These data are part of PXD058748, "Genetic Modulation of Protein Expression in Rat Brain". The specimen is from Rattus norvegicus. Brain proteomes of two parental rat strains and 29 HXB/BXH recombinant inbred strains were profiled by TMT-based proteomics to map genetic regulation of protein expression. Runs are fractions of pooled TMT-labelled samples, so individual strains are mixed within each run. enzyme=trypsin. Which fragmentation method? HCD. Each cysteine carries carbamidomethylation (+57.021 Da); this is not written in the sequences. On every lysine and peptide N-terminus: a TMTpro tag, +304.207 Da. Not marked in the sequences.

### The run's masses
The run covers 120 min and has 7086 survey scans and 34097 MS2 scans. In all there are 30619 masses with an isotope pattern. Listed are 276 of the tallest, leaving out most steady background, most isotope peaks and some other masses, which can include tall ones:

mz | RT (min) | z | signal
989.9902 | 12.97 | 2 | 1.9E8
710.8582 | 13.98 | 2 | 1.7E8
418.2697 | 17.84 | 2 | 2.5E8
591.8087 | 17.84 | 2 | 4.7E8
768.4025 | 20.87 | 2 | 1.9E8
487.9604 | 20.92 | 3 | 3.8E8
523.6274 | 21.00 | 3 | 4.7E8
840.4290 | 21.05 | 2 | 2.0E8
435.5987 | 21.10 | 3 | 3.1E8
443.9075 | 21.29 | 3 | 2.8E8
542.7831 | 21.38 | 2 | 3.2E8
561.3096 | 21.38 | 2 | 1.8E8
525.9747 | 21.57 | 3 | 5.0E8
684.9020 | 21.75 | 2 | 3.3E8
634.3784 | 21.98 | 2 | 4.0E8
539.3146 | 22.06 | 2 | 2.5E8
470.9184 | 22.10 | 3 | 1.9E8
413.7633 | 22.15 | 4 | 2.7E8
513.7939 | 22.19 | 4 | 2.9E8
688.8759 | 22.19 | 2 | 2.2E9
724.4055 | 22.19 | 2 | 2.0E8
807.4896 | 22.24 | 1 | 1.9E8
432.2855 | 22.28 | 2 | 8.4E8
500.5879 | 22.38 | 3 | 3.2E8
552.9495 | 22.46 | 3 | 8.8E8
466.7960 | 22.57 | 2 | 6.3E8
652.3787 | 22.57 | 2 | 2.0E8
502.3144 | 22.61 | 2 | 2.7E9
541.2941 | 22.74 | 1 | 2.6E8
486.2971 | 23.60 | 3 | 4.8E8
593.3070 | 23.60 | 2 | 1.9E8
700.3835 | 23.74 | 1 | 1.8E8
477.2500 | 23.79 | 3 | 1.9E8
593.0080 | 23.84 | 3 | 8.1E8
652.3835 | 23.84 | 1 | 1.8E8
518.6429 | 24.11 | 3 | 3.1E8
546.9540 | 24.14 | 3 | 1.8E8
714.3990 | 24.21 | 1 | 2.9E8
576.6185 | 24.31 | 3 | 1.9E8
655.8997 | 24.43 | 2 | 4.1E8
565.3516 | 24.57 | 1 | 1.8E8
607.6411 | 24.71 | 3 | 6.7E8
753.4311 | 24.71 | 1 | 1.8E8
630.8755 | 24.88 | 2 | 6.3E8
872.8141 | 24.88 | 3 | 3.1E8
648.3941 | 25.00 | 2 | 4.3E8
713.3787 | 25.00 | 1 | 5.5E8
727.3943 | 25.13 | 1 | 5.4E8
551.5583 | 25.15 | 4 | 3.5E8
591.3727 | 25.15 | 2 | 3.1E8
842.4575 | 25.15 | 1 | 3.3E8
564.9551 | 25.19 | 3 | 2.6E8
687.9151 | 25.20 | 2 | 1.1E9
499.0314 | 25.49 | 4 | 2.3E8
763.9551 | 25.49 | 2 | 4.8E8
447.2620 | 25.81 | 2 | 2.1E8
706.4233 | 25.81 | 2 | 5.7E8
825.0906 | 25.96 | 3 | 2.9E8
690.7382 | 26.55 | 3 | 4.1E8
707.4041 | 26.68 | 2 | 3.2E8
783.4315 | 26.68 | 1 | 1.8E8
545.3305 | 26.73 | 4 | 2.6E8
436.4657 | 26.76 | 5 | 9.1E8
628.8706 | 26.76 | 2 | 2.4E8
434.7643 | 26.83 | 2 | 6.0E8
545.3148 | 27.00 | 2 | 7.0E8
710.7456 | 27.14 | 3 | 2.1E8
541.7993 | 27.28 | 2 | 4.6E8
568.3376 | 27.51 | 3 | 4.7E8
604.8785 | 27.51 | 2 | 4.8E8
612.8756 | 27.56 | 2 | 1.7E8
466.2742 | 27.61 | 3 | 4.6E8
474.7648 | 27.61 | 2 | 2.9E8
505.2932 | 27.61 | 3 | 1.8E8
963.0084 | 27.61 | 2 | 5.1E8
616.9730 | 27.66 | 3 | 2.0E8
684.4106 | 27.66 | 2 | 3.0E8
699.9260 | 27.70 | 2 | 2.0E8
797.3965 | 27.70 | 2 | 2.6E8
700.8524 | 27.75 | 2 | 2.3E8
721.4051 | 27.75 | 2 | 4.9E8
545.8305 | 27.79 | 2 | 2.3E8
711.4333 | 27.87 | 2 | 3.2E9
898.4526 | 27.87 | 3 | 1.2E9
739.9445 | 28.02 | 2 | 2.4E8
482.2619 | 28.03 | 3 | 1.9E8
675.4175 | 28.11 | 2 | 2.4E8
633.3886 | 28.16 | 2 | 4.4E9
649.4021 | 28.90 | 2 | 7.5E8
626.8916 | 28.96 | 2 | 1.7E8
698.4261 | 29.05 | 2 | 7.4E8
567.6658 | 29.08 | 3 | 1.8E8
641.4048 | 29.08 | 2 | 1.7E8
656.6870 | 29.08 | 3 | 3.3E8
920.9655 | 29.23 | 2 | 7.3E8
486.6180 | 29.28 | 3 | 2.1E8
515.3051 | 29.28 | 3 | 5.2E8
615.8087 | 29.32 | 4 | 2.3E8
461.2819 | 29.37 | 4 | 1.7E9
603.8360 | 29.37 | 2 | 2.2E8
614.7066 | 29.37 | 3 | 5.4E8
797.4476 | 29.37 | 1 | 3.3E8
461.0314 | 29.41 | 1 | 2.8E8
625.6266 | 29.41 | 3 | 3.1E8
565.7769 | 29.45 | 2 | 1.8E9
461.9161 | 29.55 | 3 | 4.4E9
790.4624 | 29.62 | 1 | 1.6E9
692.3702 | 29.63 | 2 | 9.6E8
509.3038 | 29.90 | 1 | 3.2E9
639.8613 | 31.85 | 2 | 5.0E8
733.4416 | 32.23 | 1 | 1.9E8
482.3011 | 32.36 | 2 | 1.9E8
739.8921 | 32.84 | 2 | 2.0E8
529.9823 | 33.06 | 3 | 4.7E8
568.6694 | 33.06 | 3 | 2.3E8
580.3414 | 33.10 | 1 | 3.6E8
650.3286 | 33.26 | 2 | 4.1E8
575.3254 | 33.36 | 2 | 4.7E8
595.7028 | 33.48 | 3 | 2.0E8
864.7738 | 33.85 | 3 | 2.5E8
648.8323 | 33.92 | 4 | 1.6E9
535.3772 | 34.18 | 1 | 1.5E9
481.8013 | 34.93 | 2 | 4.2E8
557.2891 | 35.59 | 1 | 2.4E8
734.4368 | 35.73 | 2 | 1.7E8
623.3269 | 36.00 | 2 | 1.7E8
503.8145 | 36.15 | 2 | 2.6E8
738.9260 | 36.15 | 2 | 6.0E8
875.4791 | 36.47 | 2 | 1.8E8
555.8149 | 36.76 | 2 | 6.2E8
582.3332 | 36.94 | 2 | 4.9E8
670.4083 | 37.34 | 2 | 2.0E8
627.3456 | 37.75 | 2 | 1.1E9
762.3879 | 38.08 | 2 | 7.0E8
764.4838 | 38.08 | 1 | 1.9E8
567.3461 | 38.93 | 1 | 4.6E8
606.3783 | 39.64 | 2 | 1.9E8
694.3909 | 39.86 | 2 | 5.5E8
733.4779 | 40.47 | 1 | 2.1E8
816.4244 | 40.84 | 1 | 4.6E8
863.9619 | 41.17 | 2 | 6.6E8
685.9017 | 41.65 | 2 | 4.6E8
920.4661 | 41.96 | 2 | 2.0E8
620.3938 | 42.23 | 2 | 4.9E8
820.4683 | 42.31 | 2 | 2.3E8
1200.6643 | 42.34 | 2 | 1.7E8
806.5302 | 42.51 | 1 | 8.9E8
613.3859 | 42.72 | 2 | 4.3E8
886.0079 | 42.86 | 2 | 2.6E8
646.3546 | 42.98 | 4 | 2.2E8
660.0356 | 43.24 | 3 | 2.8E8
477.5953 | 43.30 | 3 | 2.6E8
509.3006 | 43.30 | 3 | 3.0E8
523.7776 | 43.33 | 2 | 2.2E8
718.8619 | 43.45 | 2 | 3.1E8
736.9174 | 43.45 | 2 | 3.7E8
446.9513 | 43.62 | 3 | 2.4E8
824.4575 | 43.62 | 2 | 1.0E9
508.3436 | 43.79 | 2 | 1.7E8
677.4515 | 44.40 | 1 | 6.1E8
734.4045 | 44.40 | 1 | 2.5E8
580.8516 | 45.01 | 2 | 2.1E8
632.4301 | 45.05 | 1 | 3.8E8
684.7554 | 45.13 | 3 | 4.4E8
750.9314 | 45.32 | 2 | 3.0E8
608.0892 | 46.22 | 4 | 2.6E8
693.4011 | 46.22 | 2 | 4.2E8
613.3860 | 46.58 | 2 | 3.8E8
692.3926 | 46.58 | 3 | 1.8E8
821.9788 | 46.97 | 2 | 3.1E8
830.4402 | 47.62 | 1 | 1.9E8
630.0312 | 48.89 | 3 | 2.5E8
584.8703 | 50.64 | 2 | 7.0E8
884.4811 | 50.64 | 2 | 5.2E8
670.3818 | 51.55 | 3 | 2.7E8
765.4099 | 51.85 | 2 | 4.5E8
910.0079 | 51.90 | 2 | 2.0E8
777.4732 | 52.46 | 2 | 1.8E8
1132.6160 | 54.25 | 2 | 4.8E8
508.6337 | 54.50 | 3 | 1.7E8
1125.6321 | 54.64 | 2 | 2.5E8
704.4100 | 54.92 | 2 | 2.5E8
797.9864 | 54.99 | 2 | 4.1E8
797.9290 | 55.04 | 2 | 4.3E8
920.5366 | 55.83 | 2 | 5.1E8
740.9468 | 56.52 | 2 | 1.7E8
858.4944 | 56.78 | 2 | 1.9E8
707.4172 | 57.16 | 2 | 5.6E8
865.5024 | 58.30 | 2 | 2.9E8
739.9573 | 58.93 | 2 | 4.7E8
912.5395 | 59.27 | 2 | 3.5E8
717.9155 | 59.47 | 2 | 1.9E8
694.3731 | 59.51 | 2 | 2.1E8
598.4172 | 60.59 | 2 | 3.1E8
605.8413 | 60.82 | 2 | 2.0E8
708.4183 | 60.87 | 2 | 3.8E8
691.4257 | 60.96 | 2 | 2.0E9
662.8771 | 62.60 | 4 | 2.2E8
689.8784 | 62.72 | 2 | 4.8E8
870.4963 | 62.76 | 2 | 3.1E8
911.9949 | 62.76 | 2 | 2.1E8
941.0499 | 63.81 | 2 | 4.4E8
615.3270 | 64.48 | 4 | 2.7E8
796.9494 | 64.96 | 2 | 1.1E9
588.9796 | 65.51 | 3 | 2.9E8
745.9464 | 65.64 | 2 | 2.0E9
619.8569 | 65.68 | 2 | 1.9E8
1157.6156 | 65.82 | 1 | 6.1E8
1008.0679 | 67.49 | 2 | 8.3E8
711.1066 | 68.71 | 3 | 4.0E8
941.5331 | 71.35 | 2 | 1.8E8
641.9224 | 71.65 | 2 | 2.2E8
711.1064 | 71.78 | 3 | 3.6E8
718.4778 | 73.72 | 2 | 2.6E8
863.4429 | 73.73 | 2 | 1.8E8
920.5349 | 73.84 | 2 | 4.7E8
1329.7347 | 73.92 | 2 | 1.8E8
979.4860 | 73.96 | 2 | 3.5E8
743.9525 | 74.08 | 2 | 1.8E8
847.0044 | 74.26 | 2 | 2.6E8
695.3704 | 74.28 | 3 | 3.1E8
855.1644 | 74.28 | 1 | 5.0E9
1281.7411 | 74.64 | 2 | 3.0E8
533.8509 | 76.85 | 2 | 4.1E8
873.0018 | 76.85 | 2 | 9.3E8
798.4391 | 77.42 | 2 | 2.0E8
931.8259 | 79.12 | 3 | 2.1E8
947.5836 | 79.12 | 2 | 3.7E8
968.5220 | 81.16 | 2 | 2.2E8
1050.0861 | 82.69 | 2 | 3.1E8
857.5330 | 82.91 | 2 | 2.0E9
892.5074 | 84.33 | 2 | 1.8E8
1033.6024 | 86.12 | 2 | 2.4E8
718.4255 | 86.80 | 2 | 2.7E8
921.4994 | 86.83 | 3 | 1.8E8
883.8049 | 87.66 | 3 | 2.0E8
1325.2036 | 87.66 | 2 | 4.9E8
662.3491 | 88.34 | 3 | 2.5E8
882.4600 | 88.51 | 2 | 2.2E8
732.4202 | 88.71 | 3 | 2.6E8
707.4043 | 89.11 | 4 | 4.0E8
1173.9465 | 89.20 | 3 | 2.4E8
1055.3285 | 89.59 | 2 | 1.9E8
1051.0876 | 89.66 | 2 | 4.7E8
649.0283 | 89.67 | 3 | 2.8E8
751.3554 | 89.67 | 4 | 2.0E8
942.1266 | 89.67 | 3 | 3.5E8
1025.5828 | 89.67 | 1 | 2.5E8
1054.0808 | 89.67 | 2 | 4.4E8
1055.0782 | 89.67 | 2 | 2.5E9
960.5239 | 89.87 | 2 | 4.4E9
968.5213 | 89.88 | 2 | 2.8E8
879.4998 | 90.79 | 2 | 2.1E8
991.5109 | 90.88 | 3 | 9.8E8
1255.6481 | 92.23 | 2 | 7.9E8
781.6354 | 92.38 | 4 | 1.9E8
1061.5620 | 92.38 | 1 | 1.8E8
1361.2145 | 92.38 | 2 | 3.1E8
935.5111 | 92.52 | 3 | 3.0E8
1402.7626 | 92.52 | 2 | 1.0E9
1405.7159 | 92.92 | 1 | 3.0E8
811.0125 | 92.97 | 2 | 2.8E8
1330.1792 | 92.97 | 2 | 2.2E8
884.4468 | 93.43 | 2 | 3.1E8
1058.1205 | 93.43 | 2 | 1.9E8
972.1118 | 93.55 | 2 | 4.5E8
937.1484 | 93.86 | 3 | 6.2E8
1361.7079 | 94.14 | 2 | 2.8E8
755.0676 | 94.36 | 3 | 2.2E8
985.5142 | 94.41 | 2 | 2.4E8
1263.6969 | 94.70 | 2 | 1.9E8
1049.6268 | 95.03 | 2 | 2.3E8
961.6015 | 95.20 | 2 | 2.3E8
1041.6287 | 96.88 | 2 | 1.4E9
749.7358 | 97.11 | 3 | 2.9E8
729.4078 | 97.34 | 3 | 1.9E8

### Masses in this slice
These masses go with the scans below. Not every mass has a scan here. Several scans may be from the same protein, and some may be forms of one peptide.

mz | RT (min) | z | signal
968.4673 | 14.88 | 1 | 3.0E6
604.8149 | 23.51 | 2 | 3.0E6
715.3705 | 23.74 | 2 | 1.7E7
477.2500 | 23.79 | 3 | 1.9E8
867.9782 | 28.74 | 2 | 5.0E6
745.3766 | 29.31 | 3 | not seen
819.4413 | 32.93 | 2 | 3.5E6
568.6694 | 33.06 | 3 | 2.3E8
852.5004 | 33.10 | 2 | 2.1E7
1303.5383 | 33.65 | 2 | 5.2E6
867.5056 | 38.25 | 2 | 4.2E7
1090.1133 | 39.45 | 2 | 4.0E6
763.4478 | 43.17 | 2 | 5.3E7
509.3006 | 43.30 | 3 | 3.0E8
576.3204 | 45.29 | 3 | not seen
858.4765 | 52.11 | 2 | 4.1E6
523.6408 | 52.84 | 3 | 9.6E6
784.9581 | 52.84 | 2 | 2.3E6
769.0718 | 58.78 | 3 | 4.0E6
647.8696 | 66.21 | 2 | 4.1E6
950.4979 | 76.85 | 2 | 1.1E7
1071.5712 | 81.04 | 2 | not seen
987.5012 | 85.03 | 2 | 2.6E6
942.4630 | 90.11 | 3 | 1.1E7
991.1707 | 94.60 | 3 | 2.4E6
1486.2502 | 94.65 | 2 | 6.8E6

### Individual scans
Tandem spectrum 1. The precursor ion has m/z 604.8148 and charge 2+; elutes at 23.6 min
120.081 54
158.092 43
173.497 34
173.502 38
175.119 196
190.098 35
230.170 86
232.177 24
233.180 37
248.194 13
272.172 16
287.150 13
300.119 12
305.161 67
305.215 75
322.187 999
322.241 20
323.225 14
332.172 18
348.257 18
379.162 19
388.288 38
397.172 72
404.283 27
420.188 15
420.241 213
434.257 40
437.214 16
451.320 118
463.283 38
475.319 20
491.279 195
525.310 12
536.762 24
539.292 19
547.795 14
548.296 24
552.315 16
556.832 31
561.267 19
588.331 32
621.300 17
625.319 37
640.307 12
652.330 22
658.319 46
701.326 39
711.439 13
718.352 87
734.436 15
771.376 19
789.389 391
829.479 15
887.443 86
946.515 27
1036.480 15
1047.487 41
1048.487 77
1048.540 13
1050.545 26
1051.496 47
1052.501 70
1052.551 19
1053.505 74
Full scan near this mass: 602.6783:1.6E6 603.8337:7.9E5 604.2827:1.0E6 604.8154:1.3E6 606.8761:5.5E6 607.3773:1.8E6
Peptide matches: {"DAPPSDFR": "98%"}
Explained peaks:
y2 322.187
y7 789.389
b1 420.241
y1 175.119
b2 491.279
y6 718.352
b6 887.443
cleaved tag 305.215
int(PPSD) 397.172
y2-NH3 305.161
F immonium 120.081
y1-NH3 158.092
y6-NH3 701.326
a2 463.283
b3 588.331
y7-H2O 771.376
y5 621.300
y3 437.214
y3-NH3 420.188
int(PSD) 300.119

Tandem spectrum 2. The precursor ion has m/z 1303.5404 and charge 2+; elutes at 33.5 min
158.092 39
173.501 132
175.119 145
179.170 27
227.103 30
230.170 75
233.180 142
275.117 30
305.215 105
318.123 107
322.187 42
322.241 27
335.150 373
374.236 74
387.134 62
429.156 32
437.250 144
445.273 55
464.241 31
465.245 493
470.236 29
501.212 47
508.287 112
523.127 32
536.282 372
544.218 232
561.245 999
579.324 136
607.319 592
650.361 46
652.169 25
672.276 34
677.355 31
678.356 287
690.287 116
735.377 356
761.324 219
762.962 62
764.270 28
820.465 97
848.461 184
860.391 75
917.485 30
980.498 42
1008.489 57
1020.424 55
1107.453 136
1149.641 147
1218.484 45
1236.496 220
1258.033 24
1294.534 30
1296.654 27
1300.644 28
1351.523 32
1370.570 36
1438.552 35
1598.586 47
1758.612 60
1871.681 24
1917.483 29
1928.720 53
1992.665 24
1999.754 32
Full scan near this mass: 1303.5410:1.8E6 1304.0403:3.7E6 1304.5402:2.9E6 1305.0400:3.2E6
Peptide matches: {"CAAAGICCSDESCVAEPECR": "99%"}
Explained peaks:
y4 561.245
b3 607.319
b1 465.245
y2 335.150
b2 536.282
b5 735.377
b4 678.356
y4-NH3 544.218
y10 1236.496
y6 761.324
b6 848.461
y1 175.119
a1 437.250
y9 1107.453
a3 579.324
y5 690.287
a2 508.287
y2-NH3 318.123
cleaved tag 305.215
a6 820.465
y7 860.391
int(PEC) 387.134
y14 1758.612
b7 1008.489
y8 1020.424
y16 1928.720
y13 1598.586
a4 650.361
y10-H2O 1218.484
a7 980.498
y1-NH3 158.092
b10 1370.570
y12 1438.552
y5-H2O 672.276
y11 1351.523
int(CCSD) 523.127
y17 1999.754
int(EP) 227.103
parent-H2O++ 1294.534

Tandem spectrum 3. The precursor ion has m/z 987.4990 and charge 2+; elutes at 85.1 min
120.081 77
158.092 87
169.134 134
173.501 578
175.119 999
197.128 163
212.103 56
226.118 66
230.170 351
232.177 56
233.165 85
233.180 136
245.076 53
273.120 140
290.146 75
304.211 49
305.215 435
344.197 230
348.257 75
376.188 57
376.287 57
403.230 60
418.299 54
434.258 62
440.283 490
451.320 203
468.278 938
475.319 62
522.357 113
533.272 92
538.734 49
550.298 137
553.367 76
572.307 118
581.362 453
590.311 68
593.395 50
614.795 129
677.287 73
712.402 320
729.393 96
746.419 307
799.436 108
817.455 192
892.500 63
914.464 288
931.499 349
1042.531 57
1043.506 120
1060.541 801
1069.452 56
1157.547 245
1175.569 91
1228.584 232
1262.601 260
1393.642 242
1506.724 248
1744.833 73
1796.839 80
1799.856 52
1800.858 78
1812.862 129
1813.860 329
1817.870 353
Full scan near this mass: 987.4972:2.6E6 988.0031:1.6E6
Peptide matches: {"YLMSDENAPVFLDR": "99%"}
Explained peaks:
y1 175.119
b1 468.278
y9 1060.541
a1 440.283
b2 581.362
cleaved tag 305.215
y8 931.499
b3 712.402
y6 746.419
b5 914.464
y11 1262.601
y13 1506.724
b7 1157.547
y12 1393.642
b8 1228.584
int(PVF) 344.197
y7 817.455
int(PV) 197.128
y2-NH3 273.120
y4 550.298
int(PV-CO) 169.134
b6 1043.506
int(PVFLD) 572.307
b4 799.436
y6-NH3 729.393
y4-NH3 533.272
y10 1175.569
y1-NH3 158.092
F immonium 120.081
a2 553.367
y2 290.146
y3 403.230
int(FLD) 376.188
y9-H2O 1042.531
int(DE) 245.076

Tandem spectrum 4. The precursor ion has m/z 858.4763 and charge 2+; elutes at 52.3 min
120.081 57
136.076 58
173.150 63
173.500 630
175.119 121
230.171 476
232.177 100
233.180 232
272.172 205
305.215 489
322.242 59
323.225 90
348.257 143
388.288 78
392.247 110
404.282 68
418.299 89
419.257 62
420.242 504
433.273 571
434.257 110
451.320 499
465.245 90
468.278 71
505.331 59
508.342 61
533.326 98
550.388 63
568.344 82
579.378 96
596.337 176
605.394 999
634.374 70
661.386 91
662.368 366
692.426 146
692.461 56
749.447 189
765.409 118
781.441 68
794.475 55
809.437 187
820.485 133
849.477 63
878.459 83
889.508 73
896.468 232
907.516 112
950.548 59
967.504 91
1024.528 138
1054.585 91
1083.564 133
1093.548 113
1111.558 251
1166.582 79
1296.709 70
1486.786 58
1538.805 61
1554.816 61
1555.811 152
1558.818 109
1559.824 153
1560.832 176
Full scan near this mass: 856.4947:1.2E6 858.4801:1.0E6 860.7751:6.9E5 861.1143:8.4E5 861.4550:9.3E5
Peptide matches: {"DLEFSAGSPGK": "99%"}
Explained peaks:
y3 605.394
b1 420.242
y1 451.320
cleaved tag 305.215
b3 662.368
b8 1111.558
b5 896.468
y5 749.447
b4 809.437
y4 692.426
b7 1024.528
y6 820.485
a8 1083.564
b8-H2O 1093.548
y7 907.516
a1 392.247
b2 533.326
b6 967.504
y8 1054.585
b5-H2O 878.459
y7-H2O 889.508
a3 634.374
y10 1296.709
a4 781.441
parent-H2O++ 849.477
y2 508.342
a2 505.331
F immonium 120.081

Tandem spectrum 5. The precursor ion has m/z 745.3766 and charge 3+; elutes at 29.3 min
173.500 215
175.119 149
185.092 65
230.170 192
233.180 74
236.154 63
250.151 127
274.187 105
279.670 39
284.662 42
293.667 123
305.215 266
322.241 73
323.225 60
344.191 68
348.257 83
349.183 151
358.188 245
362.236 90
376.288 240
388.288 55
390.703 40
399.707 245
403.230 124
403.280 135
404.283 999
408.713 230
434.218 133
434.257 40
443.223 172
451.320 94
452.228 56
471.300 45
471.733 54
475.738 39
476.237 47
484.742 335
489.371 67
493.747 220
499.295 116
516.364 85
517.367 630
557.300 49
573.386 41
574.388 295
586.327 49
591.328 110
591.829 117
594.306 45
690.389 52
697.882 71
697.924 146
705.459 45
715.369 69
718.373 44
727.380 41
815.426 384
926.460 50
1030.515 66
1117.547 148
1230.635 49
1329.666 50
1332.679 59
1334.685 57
Peptide matches: {"GHSETSTLSSQPSIDEVR": "99%"}
Explained peaks:
y7 815.426
cleaved tag 305.215
b4++ 358.188
b5-H2O++ 399.707
b5++ 408.713
b7-H2O++ 493.747
b6-H2O++ 443.223
b4-H2O++ 349.183
y1 175.119
y10 1117.547
b2++ 250.151
y3 403.230
b3++ 293.667
b2 499.295
y2 274.187
b1 362.236
b4 715.369
y9 1030.515
b6++ 452.228
y8-NH3 926.460
b3 586.327
y11 1230.635
a2 471.300
y6 718.373
b3-H2O++ 284.662

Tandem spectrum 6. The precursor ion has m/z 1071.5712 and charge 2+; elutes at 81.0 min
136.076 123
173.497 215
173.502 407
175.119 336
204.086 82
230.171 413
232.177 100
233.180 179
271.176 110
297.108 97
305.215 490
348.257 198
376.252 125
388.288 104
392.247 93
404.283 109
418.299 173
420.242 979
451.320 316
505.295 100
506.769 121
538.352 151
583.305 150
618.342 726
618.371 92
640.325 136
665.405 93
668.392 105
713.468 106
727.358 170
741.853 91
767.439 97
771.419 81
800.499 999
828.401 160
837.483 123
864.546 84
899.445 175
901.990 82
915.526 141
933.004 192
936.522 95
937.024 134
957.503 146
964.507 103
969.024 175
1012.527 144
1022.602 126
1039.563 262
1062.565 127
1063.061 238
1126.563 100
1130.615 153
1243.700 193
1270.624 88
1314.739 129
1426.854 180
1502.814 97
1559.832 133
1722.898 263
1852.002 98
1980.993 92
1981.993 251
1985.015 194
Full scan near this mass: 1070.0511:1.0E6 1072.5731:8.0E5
Peptide matches: {"DYGSTALNTDSAAGLLIR": "99%"}
Explained peaks:
y8 800.499
b1 420.242
cleaved tag 305.215
y1 175.119
y17 1722.898
parent-NH3++ 1063.061
y12 1243.700
b6 899.445
b4 727.358
b5 828.401
y11 1130.615
b2 583.305
b7 1012.527
y9 915.526
b3 640.325
y16 1559.832
y13 1314.739
parent-H2O++ 1062.565
Y immonium 136.076
y2-NH3 271.176
y7 713.468
b8 1126.563
y15 1502.814
a1 392.247
y16-H2O++ 771.419

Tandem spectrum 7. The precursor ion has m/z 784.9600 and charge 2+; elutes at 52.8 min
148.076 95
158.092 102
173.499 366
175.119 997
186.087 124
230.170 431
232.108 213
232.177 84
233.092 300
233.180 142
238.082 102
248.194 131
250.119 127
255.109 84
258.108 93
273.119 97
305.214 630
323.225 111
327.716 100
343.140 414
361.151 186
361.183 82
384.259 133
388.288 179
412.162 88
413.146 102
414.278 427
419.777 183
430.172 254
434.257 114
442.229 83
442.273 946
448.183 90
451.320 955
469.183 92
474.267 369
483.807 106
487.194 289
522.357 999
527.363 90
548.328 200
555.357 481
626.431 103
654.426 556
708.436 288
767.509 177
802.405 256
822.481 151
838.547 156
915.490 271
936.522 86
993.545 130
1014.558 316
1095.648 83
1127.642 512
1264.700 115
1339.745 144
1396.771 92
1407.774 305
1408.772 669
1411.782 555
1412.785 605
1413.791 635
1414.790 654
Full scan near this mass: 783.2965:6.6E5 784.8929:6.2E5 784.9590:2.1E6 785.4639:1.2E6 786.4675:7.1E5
Peptide matches: {"HLVIAQELADR": "99%"}
Explained peaks:
y1 175.119
b1 442.273
cleaved tag 305.214
b3 654.426
y10 1127.642
b2 555.357
a1 414.278
y4 474.267
y9 1014.558
y8 915.490
y7 802.405
b7++ 548.328
b5++ 419.777
b4 767.509
b5 838.547
b6++ 483.807
a3 626.431
y1-NH3 158.092
y2-NH3 273.119
a2 527.363
b7 1095.648
int(IAQE) 442.229
y3 361.183

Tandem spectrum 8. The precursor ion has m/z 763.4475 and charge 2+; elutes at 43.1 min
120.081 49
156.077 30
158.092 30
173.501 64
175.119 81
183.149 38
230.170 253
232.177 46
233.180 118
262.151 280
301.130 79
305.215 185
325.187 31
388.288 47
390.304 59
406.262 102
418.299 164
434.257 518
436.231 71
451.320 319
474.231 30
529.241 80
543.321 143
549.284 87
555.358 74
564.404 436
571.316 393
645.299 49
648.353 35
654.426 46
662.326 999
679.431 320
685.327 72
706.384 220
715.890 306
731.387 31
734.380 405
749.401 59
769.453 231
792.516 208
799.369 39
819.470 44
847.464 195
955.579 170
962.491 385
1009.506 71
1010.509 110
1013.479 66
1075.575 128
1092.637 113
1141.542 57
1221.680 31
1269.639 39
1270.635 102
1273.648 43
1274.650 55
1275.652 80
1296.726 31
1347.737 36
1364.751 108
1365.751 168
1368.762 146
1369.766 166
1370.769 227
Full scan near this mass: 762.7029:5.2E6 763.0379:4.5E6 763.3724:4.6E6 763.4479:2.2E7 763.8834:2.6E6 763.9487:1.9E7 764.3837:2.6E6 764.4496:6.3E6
Peptide matches: {"EHYIDLK": "99%"}
Explained peaks:
b1 434.257
y2 564.404
b3 734.380
b2 571.316
b5 962.491
y3 679.431
y1 451.320
a3 706.384
y4 792.516
b4 847.464
cleaved tag 305.215
y5 955.579
a2 543.321
b6 1075.575
y6 1092.637
a1 406.262
int(HYID) 529.241
int(HY) 301.130
a4 819.470

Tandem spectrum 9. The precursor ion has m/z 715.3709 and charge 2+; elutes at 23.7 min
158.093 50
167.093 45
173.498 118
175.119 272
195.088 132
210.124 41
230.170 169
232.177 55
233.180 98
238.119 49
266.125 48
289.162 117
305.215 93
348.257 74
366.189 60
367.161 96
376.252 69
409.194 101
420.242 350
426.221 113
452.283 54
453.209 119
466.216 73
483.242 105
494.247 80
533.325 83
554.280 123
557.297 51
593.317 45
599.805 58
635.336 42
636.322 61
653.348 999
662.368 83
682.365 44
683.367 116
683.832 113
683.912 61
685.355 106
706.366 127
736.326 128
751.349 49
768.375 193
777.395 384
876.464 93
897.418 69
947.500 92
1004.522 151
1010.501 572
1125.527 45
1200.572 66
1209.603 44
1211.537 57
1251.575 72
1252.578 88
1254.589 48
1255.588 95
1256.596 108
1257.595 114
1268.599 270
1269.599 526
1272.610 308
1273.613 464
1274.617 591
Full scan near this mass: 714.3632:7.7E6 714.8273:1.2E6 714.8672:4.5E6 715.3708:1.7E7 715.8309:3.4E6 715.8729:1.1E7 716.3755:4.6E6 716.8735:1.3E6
Peptide matches: {"DLEDVAGHGGR": "99%"}
Explained peaks:
y7 653.348
y10 1010.501
b4 777.395
b1 420.242
y1 175.119
y8 768.375
b7 1004.522
int(GH) 195.088
parent-H2O++ 706.366
y6 554.280
y3 289.162
y4 426.221
y5 483.242
y4-NH3 409.194
b5 876.464
cleaved tag 305.215
b6 947.500
b2 533.325
b3 662.368
y5-NH3 466.216
y9 897.418
y7-NH3 636.322
b9++ 599.805
y1-NH3 158.093
y8-NH3 751.349
int(AGH) 266.125
int(GH-CO) 167.093

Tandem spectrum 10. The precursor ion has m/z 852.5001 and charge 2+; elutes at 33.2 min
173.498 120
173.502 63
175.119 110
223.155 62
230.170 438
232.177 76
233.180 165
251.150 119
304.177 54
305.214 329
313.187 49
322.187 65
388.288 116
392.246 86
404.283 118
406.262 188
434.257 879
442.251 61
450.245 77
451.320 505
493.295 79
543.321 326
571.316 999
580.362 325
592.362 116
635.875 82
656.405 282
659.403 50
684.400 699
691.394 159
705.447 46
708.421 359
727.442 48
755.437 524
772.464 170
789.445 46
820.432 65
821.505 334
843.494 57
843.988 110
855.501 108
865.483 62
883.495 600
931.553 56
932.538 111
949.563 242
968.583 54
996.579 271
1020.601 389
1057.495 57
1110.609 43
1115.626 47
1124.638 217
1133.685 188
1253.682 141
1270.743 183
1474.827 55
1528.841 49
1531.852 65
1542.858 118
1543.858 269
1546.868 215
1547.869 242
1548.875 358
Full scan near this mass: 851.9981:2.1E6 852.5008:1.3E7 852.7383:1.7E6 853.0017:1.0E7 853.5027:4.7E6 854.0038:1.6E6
Peptide matches: {"EHLAQLQEK": "99%"}
Explained peaks:
b2 571.316
b1 434.257
b3 684.400
b5 883.495
b4 755.437
y1 451.320
y6 1020.601
y3 708.421
y4 821.505
cleaved tag 305.214
a2 543.321
y2 580.362
a3 656.405
b6 996.579
y5 949.563
b7 1124.638
a1 406.262
y7 1133.685
y8 1270.743
y3-NH3 691.394
b8 1253.682
int(HL) 251.150
y5-NH3 932.538
parent-NH3++ 843.988
a5 855.501
y8++ 635.875
int(HLAQ) 450.245
int(HLA) 322.187
int(HL-CO) 223.155
b5-H2O 865.483
b5++ 442.251
parent-H2O++ 843.494
y5-H2O 931.553
a6 968.583
int(LAQ) 313.187
a4 727.442

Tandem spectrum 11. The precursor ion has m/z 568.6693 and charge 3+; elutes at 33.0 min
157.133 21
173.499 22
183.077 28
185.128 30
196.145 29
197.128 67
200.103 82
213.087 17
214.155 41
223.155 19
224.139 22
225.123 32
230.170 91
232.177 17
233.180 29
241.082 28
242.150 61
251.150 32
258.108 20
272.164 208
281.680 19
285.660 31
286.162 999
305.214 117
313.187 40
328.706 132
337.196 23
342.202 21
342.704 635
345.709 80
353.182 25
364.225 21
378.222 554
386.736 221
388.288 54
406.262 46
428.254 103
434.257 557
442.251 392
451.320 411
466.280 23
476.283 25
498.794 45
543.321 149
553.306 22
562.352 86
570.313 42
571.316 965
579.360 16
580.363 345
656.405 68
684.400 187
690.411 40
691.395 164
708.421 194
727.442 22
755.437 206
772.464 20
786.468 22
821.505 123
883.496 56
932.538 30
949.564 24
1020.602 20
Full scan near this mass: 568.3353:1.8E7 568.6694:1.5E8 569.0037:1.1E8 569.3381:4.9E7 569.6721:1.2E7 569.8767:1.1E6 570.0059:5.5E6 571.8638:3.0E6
The same neutral mass as scan 10, in a different charge state and at about the same time. Recurring here: that scan's b5, b5++, y1, y2, y3, y4, y5 and y6.
Peptide matches: {"EHLAQLQEK": "99%"}
Explained peaks:
b2++ 286.162
b2 571.316
b3++ 342.704
b1 434.257
b4++ 378.222
y1 451.320
b5++ 442.251
y2 580.363
b4 755.437
y3 708.421
b3 684.400
y3-NH3 691.395
a2 543.321
y4 821.505
cleaved tag 305.214
y2-H2O 562.352
int(AQ) 200.103
y3-H2O++ 345.709
a3 656.405
int(QL) 242.150
b5 883.496
a1 406.262
b6++ 498.794
int(QL-CO) 214.155
y3-H2O 690.411
int(LAQ) 313.187
int(HL) 251.150
y5-NH3 932.538
int(LA) 185.128
y5 949.564
y5-H2O++ 466.280
a4 727.442
b2-H2O 553.306
int(LA-CO) 157.133
int(QE) 258.108
y6 1020.602
y2-H2O++ 281.680
int(HL-CO) 223.155

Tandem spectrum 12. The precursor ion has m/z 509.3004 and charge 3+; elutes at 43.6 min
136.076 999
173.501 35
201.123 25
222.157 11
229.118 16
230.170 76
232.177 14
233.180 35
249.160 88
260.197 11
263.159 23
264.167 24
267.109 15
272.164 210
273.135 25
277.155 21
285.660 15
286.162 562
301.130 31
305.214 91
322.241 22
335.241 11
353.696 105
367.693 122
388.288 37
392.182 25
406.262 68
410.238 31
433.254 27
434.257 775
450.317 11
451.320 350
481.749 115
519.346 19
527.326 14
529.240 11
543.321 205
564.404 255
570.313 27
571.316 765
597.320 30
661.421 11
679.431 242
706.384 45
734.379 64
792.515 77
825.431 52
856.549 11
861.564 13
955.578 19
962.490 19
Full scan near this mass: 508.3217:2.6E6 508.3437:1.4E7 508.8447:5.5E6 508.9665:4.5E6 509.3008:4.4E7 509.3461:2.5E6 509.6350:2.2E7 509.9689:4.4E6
The same neutral mass as scan 8, in a different charge state. The peaks in common include that scan's b2, b3, b5, y1, y2, y3, y4 and y5.
Peptide matches: {"EHYIDLK": "99%"}
Explained peaks:
Y immonium 136.076
b1 434.257
b2 571.316
b2++ 286.162
y1 451.320
y2 564.404
y3 679.431
a2 543.321
b3++ 367.693
b5++ 481.749
cleaved tag 305.214
y4 792.515
a1 406.262
b3 734.379
a3 706.384
int(HY) 301.130
int(YID) 392.182
int(ID-CO) 201.123
int(HY-CO) 273.135
b2-H2O++ 277.155
b5 962.490
y5 955.578
int(ID) 229.118
y3-H2O 661.421
int(HYID) 529.240

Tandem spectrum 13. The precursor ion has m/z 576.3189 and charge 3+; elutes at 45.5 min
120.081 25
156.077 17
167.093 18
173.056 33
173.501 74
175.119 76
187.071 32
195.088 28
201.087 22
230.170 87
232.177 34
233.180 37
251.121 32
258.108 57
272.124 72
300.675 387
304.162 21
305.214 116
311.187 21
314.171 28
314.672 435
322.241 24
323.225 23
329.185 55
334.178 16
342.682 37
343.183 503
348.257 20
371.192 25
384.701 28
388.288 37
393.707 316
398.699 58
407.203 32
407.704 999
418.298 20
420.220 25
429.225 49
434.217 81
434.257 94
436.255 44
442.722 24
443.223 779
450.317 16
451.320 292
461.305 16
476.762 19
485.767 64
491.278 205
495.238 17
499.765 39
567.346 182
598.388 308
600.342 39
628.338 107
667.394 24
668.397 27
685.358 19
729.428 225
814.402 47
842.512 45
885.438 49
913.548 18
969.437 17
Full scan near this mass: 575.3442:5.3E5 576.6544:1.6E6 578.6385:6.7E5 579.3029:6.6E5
Peptide matches: {"EGHGEAIMFK": "99%"}
Explained peaks:
b5++ 407.704
b6++ 443.223
b4++ 343.183
b3++ 314.672
y2 598.388
y1 451.320
y3 729.428
b2 491.278
cleaved tag 305.214
b3 628.338
b1 434.257
b6-H2O++ 434.217
b5-H2O++ 398.699
int(GEA) 258.108
b6 885.438
b5 814.402
y4 842.512
b7++ 499.765
a3 600.342
int(GE) 187.071
int(GH) 195.088
int(EAI) 314.171
F immonium 120.081
int(GEAI) 371.192
int(EA) 201.087
b4 685.358
y5 913.548
int(GH-CO) 167.093
b4-H2O++ 334.178

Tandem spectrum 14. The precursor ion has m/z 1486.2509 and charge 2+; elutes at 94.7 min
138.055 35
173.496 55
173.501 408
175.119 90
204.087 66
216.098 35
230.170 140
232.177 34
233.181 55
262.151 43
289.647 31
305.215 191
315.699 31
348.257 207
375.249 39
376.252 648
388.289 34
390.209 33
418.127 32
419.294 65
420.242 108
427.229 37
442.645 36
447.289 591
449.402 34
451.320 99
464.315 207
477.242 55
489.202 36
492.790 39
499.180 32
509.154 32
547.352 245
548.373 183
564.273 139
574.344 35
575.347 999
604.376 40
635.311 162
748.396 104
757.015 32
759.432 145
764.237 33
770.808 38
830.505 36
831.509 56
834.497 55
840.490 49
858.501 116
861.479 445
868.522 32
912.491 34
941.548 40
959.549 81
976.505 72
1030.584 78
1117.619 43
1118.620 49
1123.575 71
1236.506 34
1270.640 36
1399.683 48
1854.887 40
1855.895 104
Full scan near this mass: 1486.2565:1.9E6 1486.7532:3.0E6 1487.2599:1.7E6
Peptide matches: {"AAQPSVTASPQTEEFFDLIASSQSR": "99%"}
Explained peaks:
b3 575.347
b1 376.252
b2 447.289
y8 861.479
a3 547.352
a1 348.257
cleaved tag 305.215
y6 635.311
b5 759.432
y5 564.273
b6 858.501
y7 748.396
y1 175.119
b7 959.549
b8 1030.584
y9 976.505
y10 1123.575
a2 419.294
y4 477.242
b6-H2O 840.490
b9 isotope 1118.620
y12 1399.683
b9 1117.619
y2 262.151
y16 1854.887
a6 830.505
y11 1270.640
int(SQ) 216.098
y3 390.209

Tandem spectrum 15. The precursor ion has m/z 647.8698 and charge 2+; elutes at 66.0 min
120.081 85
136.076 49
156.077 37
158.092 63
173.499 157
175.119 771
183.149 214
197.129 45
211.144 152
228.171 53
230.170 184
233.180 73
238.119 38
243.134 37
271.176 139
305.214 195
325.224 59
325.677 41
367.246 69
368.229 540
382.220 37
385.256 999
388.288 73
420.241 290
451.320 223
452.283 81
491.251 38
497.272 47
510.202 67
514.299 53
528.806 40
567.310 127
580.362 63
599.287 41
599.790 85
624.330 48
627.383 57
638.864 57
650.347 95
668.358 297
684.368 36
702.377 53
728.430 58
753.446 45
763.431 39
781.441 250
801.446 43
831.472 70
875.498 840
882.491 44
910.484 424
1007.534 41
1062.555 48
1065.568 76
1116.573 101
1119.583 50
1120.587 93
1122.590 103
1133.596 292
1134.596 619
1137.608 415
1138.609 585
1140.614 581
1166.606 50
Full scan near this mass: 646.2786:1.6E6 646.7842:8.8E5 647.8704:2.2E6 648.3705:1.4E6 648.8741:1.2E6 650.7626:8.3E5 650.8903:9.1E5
Peptide matches: {"DFTLEPLR": "99%"}
Explained peaks:
y3 385.256
y7 875.498
y1 175.119
y3-NH3 368.229
b5 910.484
b3 668.358
b1 420.241
b4 781.441
int(PL-CO) 183.149
cleaved tag 305.214
int(PL) 211.144
y2-NH3 271.176
b2 567.310
b3-H2O 650.347
F immonium 120.081
y3-H2O 367.246
y1-NH3 158.092
y6 728.430
y5 627.383
parent-H2O++ 638.864
y4 514.299
y4-NH3 497.272
a4 753.446
a5 882.491
b6 1007.534
b4-H2O 763.431
int(FTLE) 491.251
int(LE) 243.134

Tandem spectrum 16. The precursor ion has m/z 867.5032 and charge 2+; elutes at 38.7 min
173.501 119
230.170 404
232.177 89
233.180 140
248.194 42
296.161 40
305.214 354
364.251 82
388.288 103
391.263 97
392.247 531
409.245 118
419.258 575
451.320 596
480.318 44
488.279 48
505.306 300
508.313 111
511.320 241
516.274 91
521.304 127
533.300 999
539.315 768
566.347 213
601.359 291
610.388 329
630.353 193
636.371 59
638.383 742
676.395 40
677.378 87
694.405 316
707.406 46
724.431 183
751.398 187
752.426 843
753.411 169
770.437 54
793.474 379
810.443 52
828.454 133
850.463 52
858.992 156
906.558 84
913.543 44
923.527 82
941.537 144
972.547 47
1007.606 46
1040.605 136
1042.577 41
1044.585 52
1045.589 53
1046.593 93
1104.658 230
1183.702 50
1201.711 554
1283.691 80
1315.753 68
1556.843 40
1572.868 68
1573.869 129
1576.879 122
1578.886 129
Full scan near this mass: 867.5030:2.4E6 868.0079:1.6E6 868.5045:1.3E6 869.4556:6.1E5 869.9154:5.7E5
Peptide matches: {"NNPPTIVQDK": "99%"}
Explained peaks:
b2 533.300
int(PTIVQ) 539.315
y1 451.320
b1 419.258
y8 1201.711
y4 793.474
cleaved tag 305.214
y3 694.405
a2 505.306
y8++ 601.359
y7 1104.658
y2 566.347
b3 630.353
parent-NH3++ 858.992
b6 941.537
b7 1040.605
b5 828.454
int(PPTI) 409.245
int(PPTIV) 508.313
a1 391.263
b2-NH3 516.274
y3-NH3 677.378
y5 906.558
b6-H2O 923.527
b9 1283.691
y9 1315.753
int(PPTIVQ) 636.371
b5-H2O 810.443
y8-H2O 1183.702
y6 1007.606
a6 913.543
y3-H2O 676.395
int(PPT) 296.161

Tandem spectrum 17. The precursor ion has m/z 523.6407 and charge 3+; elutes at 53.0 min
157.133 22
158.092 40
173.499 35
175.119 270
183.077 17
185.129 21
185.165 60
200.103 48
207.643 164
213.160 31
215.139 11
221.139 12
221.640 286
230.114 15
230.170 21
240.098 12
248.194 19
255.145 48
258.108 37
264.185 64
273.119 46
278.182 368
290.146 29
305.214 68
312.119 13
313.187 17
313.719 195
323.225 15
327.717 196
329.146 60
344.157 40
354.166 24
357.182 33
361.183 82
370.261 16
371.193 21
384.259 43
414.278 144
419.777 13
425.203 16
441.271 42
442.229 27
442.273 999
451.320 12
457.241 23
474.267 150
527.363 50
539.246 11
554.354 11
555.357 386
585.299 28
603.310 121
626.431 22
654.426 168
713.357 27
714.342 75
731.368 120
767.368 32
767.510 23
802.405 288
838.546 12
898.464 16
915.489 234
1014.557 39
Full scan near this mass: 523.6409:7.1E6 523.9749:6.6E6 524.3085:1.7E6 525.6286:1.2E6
The same neutral mass as scan 7, at another charge and at about the same time. The peaks in common include scan 7's b5, b5++, y1, y3, y4, y7, y8 and y9.
Peptide matches: {"HLVIAQELADR": "99%"}
Explained peaks:
b1 442.273
b2 555.357
b2++ 278.182
y7 802.405
b1++ 221.640
y1 175.119
y8 915.489
b3++ 327.717
b3 654.426
y4 474.267
a1 414.278
y5 603.310
y6 731.368
y3 361.183
y6-NH3 714.342
cleaved tag 305.214
int(LV-CO) 185.165
int(AQE) 329.146
a2 527.363
int(AQ) 200.103
y2-NH3 273.119
b4++ 384.259
y1-NH3 158.092
y3-NH3 344.157
y9 1014.557
int(QE) 258.108
y6-H2O++ 357.182
int(LV) 213.160
y2 290.146
y5-H2O 585.299
int(IAQE) 442.229
y6-H2O 713.357
y4-NH3 457.241
b4 767.510
int(IA-CO) 157.133
a3 626.431
int(IA) 185.129
int(QEL) 371.193
int(IAQ) 313.187
y8-NH3 898.464
int(QE-CO) 230.114
b5++ 419.777
b5 838.546
int(QE-H2O) 240.098

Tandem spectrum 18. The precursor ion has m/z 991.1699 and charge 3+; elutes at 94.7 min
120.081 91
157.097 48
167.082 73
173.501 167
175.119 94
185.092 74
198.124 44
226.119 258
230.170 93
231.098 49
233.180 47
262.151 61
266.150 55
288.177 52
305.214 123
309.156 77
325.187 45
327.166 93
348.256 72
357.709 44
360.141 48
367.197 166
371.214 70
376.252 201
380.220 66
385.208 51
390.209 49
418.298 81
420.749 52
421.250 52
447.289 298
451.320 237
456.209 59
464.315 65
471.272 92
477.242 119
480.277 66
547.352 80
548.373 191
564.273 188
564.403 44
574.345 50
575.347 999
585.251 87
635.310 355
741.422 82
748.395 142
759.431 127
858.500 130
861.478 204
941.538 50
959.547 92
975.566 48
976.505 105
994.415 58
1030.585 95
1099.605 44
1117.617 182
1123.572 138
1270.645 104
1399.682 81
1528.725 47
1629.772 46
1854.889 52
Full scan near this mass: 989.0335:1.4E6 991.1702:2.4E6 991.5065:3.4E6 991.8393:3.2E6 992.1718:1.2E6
Same neutral mass as scan 14, in a different charge state and at about the same time. The peaks in common include scan 14's y6, y7, y8, y9, y10, y11, y12 and y16.
Peptide matches: {"AAQPSVTASPQTEEFFDLIASSQSR": "99%"}
Explained peaks:
b3 575.347
y6 635.310
b2 447.289
int(QP) 226.119
y8 861.478
b1 376.252
y5 564.273
b9 1117.617
y7 748.395
y10 1123.572
b6 858.500
b5 759.431
cleaved tag 305.214
y4 477.242
y9 976.505
y11 1270.645
b8 1030.585
y1 175.119
int(PQT) 327.166
b7 959.547
F immonium 120.081
int(PQTEE) 585.251
b5-H2O 741.422
y12 1399.682
a3 547.352
y6-H2O++ 309.156
int(PS) 185.092
int(PS-H2O) 167.082
a1 348.256
y2 262.151
int(PQTE) 456.209
y16 1854.889
int(PSVT) 385.208
b7-H2O 941.538
int(TE) 231.098
y3 390.209
int(PS-CO) 157.097
int(TEE) 360.141
y13 1528.725
y14 1629.772
b9-H2O 1099.605
int(QP-CO) 198.124

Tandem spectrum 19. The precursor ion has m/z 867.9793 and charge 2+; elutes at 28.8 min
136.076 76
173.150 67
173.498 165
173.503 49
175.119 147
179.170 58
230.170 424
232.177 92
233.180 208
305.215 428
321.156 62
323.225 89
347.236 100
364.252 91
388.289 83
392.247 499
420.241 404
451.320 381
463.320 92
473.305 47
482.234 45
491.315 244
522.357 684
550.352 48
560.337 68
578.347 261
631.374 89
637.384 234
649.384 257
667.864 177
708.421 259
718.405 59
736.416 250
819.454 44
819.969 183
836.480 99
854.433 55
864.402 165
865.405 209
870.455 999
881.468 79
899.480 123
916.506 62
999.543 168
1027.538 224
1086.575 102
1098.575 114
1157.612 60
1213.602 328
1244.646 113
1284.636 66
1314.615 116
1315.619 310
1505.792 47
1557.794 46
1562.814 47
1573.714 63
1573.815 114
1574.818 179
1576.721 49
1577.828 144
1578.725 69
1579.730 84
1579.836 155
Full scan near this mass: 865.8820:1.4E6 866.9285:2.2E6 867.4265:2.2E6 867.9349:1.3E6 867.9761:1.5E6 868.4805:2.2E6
Peptide matches: {"SVSASYQADAK": "99%"}
Explained peaks:
y2 522.357
b1 392.247
cleaved tag 305.215
y1 451.320
b9 1213.602
b3 578.347
y4 708.421
b4 649.384
b5 736.416
b2 491.315
y3 637.384
b7 1027.538
y6 999.543
b6 899.480
b8 1098.575
y9 1244.646
y7 1086.575
y5 836.480
a2 463.320
a1 364.252
b4-H2O 631.374
b6-H2O 881.468
Y immonium 136.076
b3-H2O 560.337
b10 1284.636
y8 1157.612
b5-H2O 718.405
a3 550.352
b2-H2O 473.305
y5-NH3 819.454

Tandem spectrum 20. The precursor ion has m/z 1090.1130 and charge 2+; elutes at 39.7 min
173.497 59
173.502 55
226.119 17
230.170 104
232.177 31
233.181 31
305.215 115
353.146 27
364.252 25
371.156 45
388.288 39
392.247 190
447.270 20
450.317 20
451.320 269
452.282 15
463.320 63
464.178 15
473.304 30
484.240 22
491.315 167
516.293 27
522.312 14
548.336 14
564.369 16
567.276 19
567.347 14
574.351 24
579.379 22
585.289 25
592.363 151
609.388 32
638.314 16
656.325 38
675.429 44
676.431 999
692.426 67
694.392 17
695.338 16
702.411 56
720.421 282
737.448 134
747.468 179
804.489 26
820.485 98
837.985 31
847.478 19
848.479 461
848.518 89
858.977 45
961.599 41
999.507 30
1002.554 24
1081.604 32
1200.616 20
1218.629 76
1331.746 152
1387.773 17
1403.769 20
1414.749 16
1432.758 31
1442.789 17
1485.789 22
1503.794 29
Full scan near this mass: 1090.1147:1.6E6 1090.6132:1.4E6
Peptide matches: {"SVTQQPGSEITAPQK": "99%"}
Explained peaks:
y3 676.431
b5 848.479
b4 720.421
y1 451.320
b1 392.247
y4 747.468
b2 491.315
y10 1331.746
b3 592.363
cleaved tag 305.215
a5 820.485
y5 848.518
b9 1218.629
a4 692.426
a2 463.320
b4-H2O 702.411
int(PGSE) 371.156
y6 961.599
parent-NH3++ 1081.604
b11 1432.758
b2-H2O 473.304
b12 1503.794
int(PGSEIT) 585.289
a1 364.252
b3-H2O 574.351
b7 1002.554
b12-H2O 1485.789
int(PGSEI) 484.240
y2 579.379
b9-H2O 1200.616
int(QP) 226.119
y11-NH3 1442.789
a3 564.369
b11-H2O 1414.749

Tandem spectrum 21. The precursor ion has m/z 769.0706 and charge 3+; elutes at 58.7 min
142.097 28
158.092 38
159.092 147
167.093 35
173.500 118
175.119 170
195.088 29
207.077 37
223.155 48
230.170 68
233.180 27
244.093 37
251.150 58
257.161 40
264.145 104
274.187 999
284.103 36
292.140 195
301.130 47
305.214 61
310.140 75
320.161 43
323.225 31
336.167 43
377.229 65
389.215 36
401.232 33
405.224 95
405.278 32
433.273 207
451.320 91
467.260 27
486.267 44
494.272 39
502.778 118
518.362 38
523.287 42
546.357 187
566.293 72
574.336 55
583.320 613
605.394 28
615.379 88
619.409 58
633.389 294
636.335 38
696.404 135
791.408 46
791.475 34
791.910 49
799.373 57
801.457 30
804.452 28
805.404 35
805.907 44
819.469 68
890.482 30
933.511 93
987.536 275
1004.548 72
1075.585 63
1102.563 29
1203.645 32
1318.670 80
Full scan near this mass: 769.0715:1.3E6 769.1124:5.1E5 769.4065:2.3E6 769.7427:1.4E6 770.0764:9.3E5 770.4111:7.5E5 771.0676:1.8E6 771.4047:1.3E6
Peptide matches: {"QLSWNAAQDPGHLPPDVR": "99%"}
Explained peaks:
y2 274.187
y5 583.320
b3 633.389
y9 987.536
b1 433.273
int(PGH) 292.140
b2 546.357
y1 175.119
W immonium 159.092
y6 696.404
int(PGHL) 405.224
b5 933.511
b3-H2O 615.379
b9 1318.670
int(PPD) 310.140
y5-NH3 566.293
b6 1004.548
b4 819.469
b7 1075.585
cleaved tag 305.214
int(HL) 251.150
int(HL-CO) 223.155
int(WN) 301.130
y4 486.267
b12++ isotope 805.907
y2-NH3 257.161
y9++ 494.272
y1-NH3 158.092
a2 518.362
int(QD) 244.093
y3 389.215
b12++ 805.404
int(GH-CO) 167.093
a4 791.475
a1 405.278
b8 1203.645
b4-H2O 801.457
y8 890.482
y10 1102.563
int(GH) 195.088
a3 605.394

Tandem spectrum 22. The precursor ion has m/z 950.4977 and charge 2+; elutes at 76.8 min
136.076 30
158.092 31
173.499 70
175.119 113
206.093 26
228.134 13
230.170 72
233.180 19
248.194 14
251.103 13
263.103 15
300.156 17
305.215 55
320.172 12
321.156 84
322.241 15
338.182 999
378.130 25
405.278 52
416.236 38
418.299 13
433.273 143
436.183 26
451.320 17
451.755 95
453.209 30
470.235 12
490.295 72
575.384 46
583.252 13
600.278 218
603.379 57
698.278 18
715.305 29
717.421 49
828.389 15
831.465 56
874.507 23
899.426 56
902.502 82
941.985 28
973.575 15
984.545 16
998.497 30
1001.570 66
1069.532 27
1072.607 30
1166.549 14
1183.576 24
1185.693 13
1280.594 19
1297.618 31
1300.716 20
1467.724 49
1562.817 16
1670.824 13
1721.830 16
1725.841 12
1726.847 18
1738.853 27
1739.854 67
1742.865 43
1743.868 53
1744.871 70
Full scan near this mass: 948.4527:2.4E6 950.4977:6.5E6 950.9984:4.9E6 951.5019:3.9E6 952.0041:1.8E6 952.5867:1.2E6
Peptide matches: {"QGLNNAVALDFDYR": "99%"}
Explained peaks:
y2 338.182
y4 600.278
b1 433.273
y1 175.119
y2-NH3 321.156
b6 902.502
b2 490.295
b7 1001.570
b3 603.379
y7 899.426
b5 831.465
cleaved tag 305.215
a1 405.278
y13 1467.724
b4 717.421
a3 575.384
y1-NH3 158.092
y11 1297.618
y3 453.209
Y immonium 136.076
y8 998.497
b8 1072.607
y5 715.305
parent-NH3++ 941.985
y9 1069.532
y3-NH3 436.183
int(DFD) 378.130
y10 1183.576
a6 874.507
b10 1300.716
y11-NH3 1280.594
y5-NH3 698.278
int(ALD) 300.156
b7-NH3 984.545
b12 1562.817
y6 828.389
int(DF) 263.103
a7 973.575
y10-NH3 1166.549
b9 1185.693
y4-NH3 583.252
int(LN) 228.134
y2-H2O 320.172

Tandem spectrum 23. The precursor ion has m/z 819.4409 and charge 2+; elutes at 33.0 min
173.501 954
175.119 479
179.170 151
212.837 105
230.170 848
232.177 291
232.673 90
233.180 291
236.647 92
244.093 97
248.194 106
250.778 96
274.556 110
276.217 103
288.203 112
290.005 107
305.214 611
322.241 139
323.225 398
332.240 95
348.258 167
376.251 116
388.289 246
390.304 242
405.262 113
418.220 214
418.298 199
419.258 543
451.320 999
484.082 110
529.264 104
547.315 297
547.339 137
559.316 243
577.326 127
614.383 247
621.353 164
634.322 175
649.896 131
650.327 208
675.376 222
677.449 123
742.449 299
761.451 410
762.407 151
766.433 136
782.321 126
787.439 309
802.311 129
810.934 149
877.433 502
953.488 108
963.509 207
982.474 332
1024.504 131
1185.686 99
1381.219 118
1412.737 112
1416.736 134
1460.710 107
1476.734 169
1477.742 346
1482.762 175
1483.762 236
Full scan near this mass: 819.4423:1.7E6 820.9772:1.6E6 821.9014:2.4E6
Peptide matches: {"NQQSDFYK": "99%"}
Explained peaks:
y1 451.320
cleaved tag 305.214
b1 419.258
b5 877.433
y3 761.451
b2 547.315
y2 614.383
b3 675.376
y5 963.509
b4 762.407
parent-NH3++ 810.934
b6 1024.504

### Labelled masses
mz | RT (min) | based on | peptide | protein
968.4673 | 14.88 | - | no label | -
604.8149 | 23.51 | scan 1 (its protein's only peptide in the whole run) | DAPPSDFR | Rbm6 (rests on one peptide)
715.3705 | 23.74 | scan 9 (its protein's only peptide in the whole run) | DLEDVAGHGGR | Cd99 (rests on one peptide)
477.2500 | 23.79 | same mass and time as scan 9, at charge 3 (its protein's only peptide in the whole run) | DLEDVAGHGGR | Cd99 (rests on one peptide)
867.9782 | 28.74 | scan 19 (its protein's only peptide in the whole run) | SVSASYQADAK | Lbr (rests on one peptide)
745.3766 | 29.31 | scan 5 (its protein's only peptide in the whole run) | GHSETSTLSSQPSIDEVR | RIKEN cDNA D430041D05 gene like (A0A8I6GJS5) (rests on one peptide)
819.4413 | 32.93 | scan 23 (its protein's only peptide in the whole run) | NQQSDFYK | Steap2 (rests on one peptide)
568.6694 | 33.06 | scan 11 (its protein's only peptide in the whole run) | EHLAQLQEK | Phyhip (rests on one peptide)
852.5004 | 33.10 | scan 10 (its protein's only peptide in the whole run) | EHLAQLQEK | Phyhip (rests on one peptide)
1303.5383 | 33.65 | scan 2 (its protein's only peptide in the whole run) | CAAAGICCSDESCVAEPECR | Avp (rests on one peptide)
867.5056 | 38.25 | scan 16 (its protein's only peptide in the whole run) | NNPPTIVQDK | Tom1l2 (rests on one peptide)
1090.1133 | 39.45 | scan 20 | SVTQQPGSEITAPQK | Vars1
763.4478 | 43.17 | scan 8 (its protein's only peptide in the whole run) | EHYIDLK | Nme1 (rests on one peptide)
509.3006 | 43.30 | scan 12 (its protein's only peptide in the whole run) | EHYIDLK | Nme1 (rests on one peptide)
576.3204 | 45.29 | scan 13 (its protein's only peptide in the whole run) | EGHGEAIMFK | Padi2 (rests on one peptide)
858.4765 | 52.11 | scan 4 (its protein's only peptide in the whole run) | DLEFSAGSPGK | Nuclear receptor (B3F210) (rests on one peptide)
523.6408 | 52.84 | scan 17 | HLVIAQELADR | Gpsm1
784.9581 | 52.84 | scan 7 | HLVIAQELADR | Gpsm1
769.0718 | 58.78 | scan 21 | QLSWNAAQDPGHLPPDVR | Gpsm1
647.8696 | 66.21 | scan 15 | DFTLEPLR | Wnk2
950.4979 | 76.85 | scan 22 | QGLNNAVALDFDYR | Lrp1
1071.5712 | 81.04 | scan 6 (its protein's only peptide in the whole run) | DYGSTALNTDSAAGLLIR | Ralgapb (rests on one peptide)
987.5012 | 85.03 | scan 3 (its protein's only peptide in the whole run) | YLMSDENAPVFLDR | Plcb4 (rests on one peptide)
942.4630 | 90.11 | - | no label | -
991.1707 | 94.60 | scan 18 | AAQPSVTASPQTEEFFDLIASSQSR | Gpsm1
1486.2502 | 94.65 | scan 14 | AAQPSVTASPQTEEFFDLIASSQSR | Gpsm1

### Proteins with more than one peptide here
- Scans 7, 14, 17, 18 and 21: 3 peptides of G-protein-signaling modulator 1 (Gpsm1, Q9R080). These scans cover residues 162-179, 312-322 and 535-559 of its 673 residues.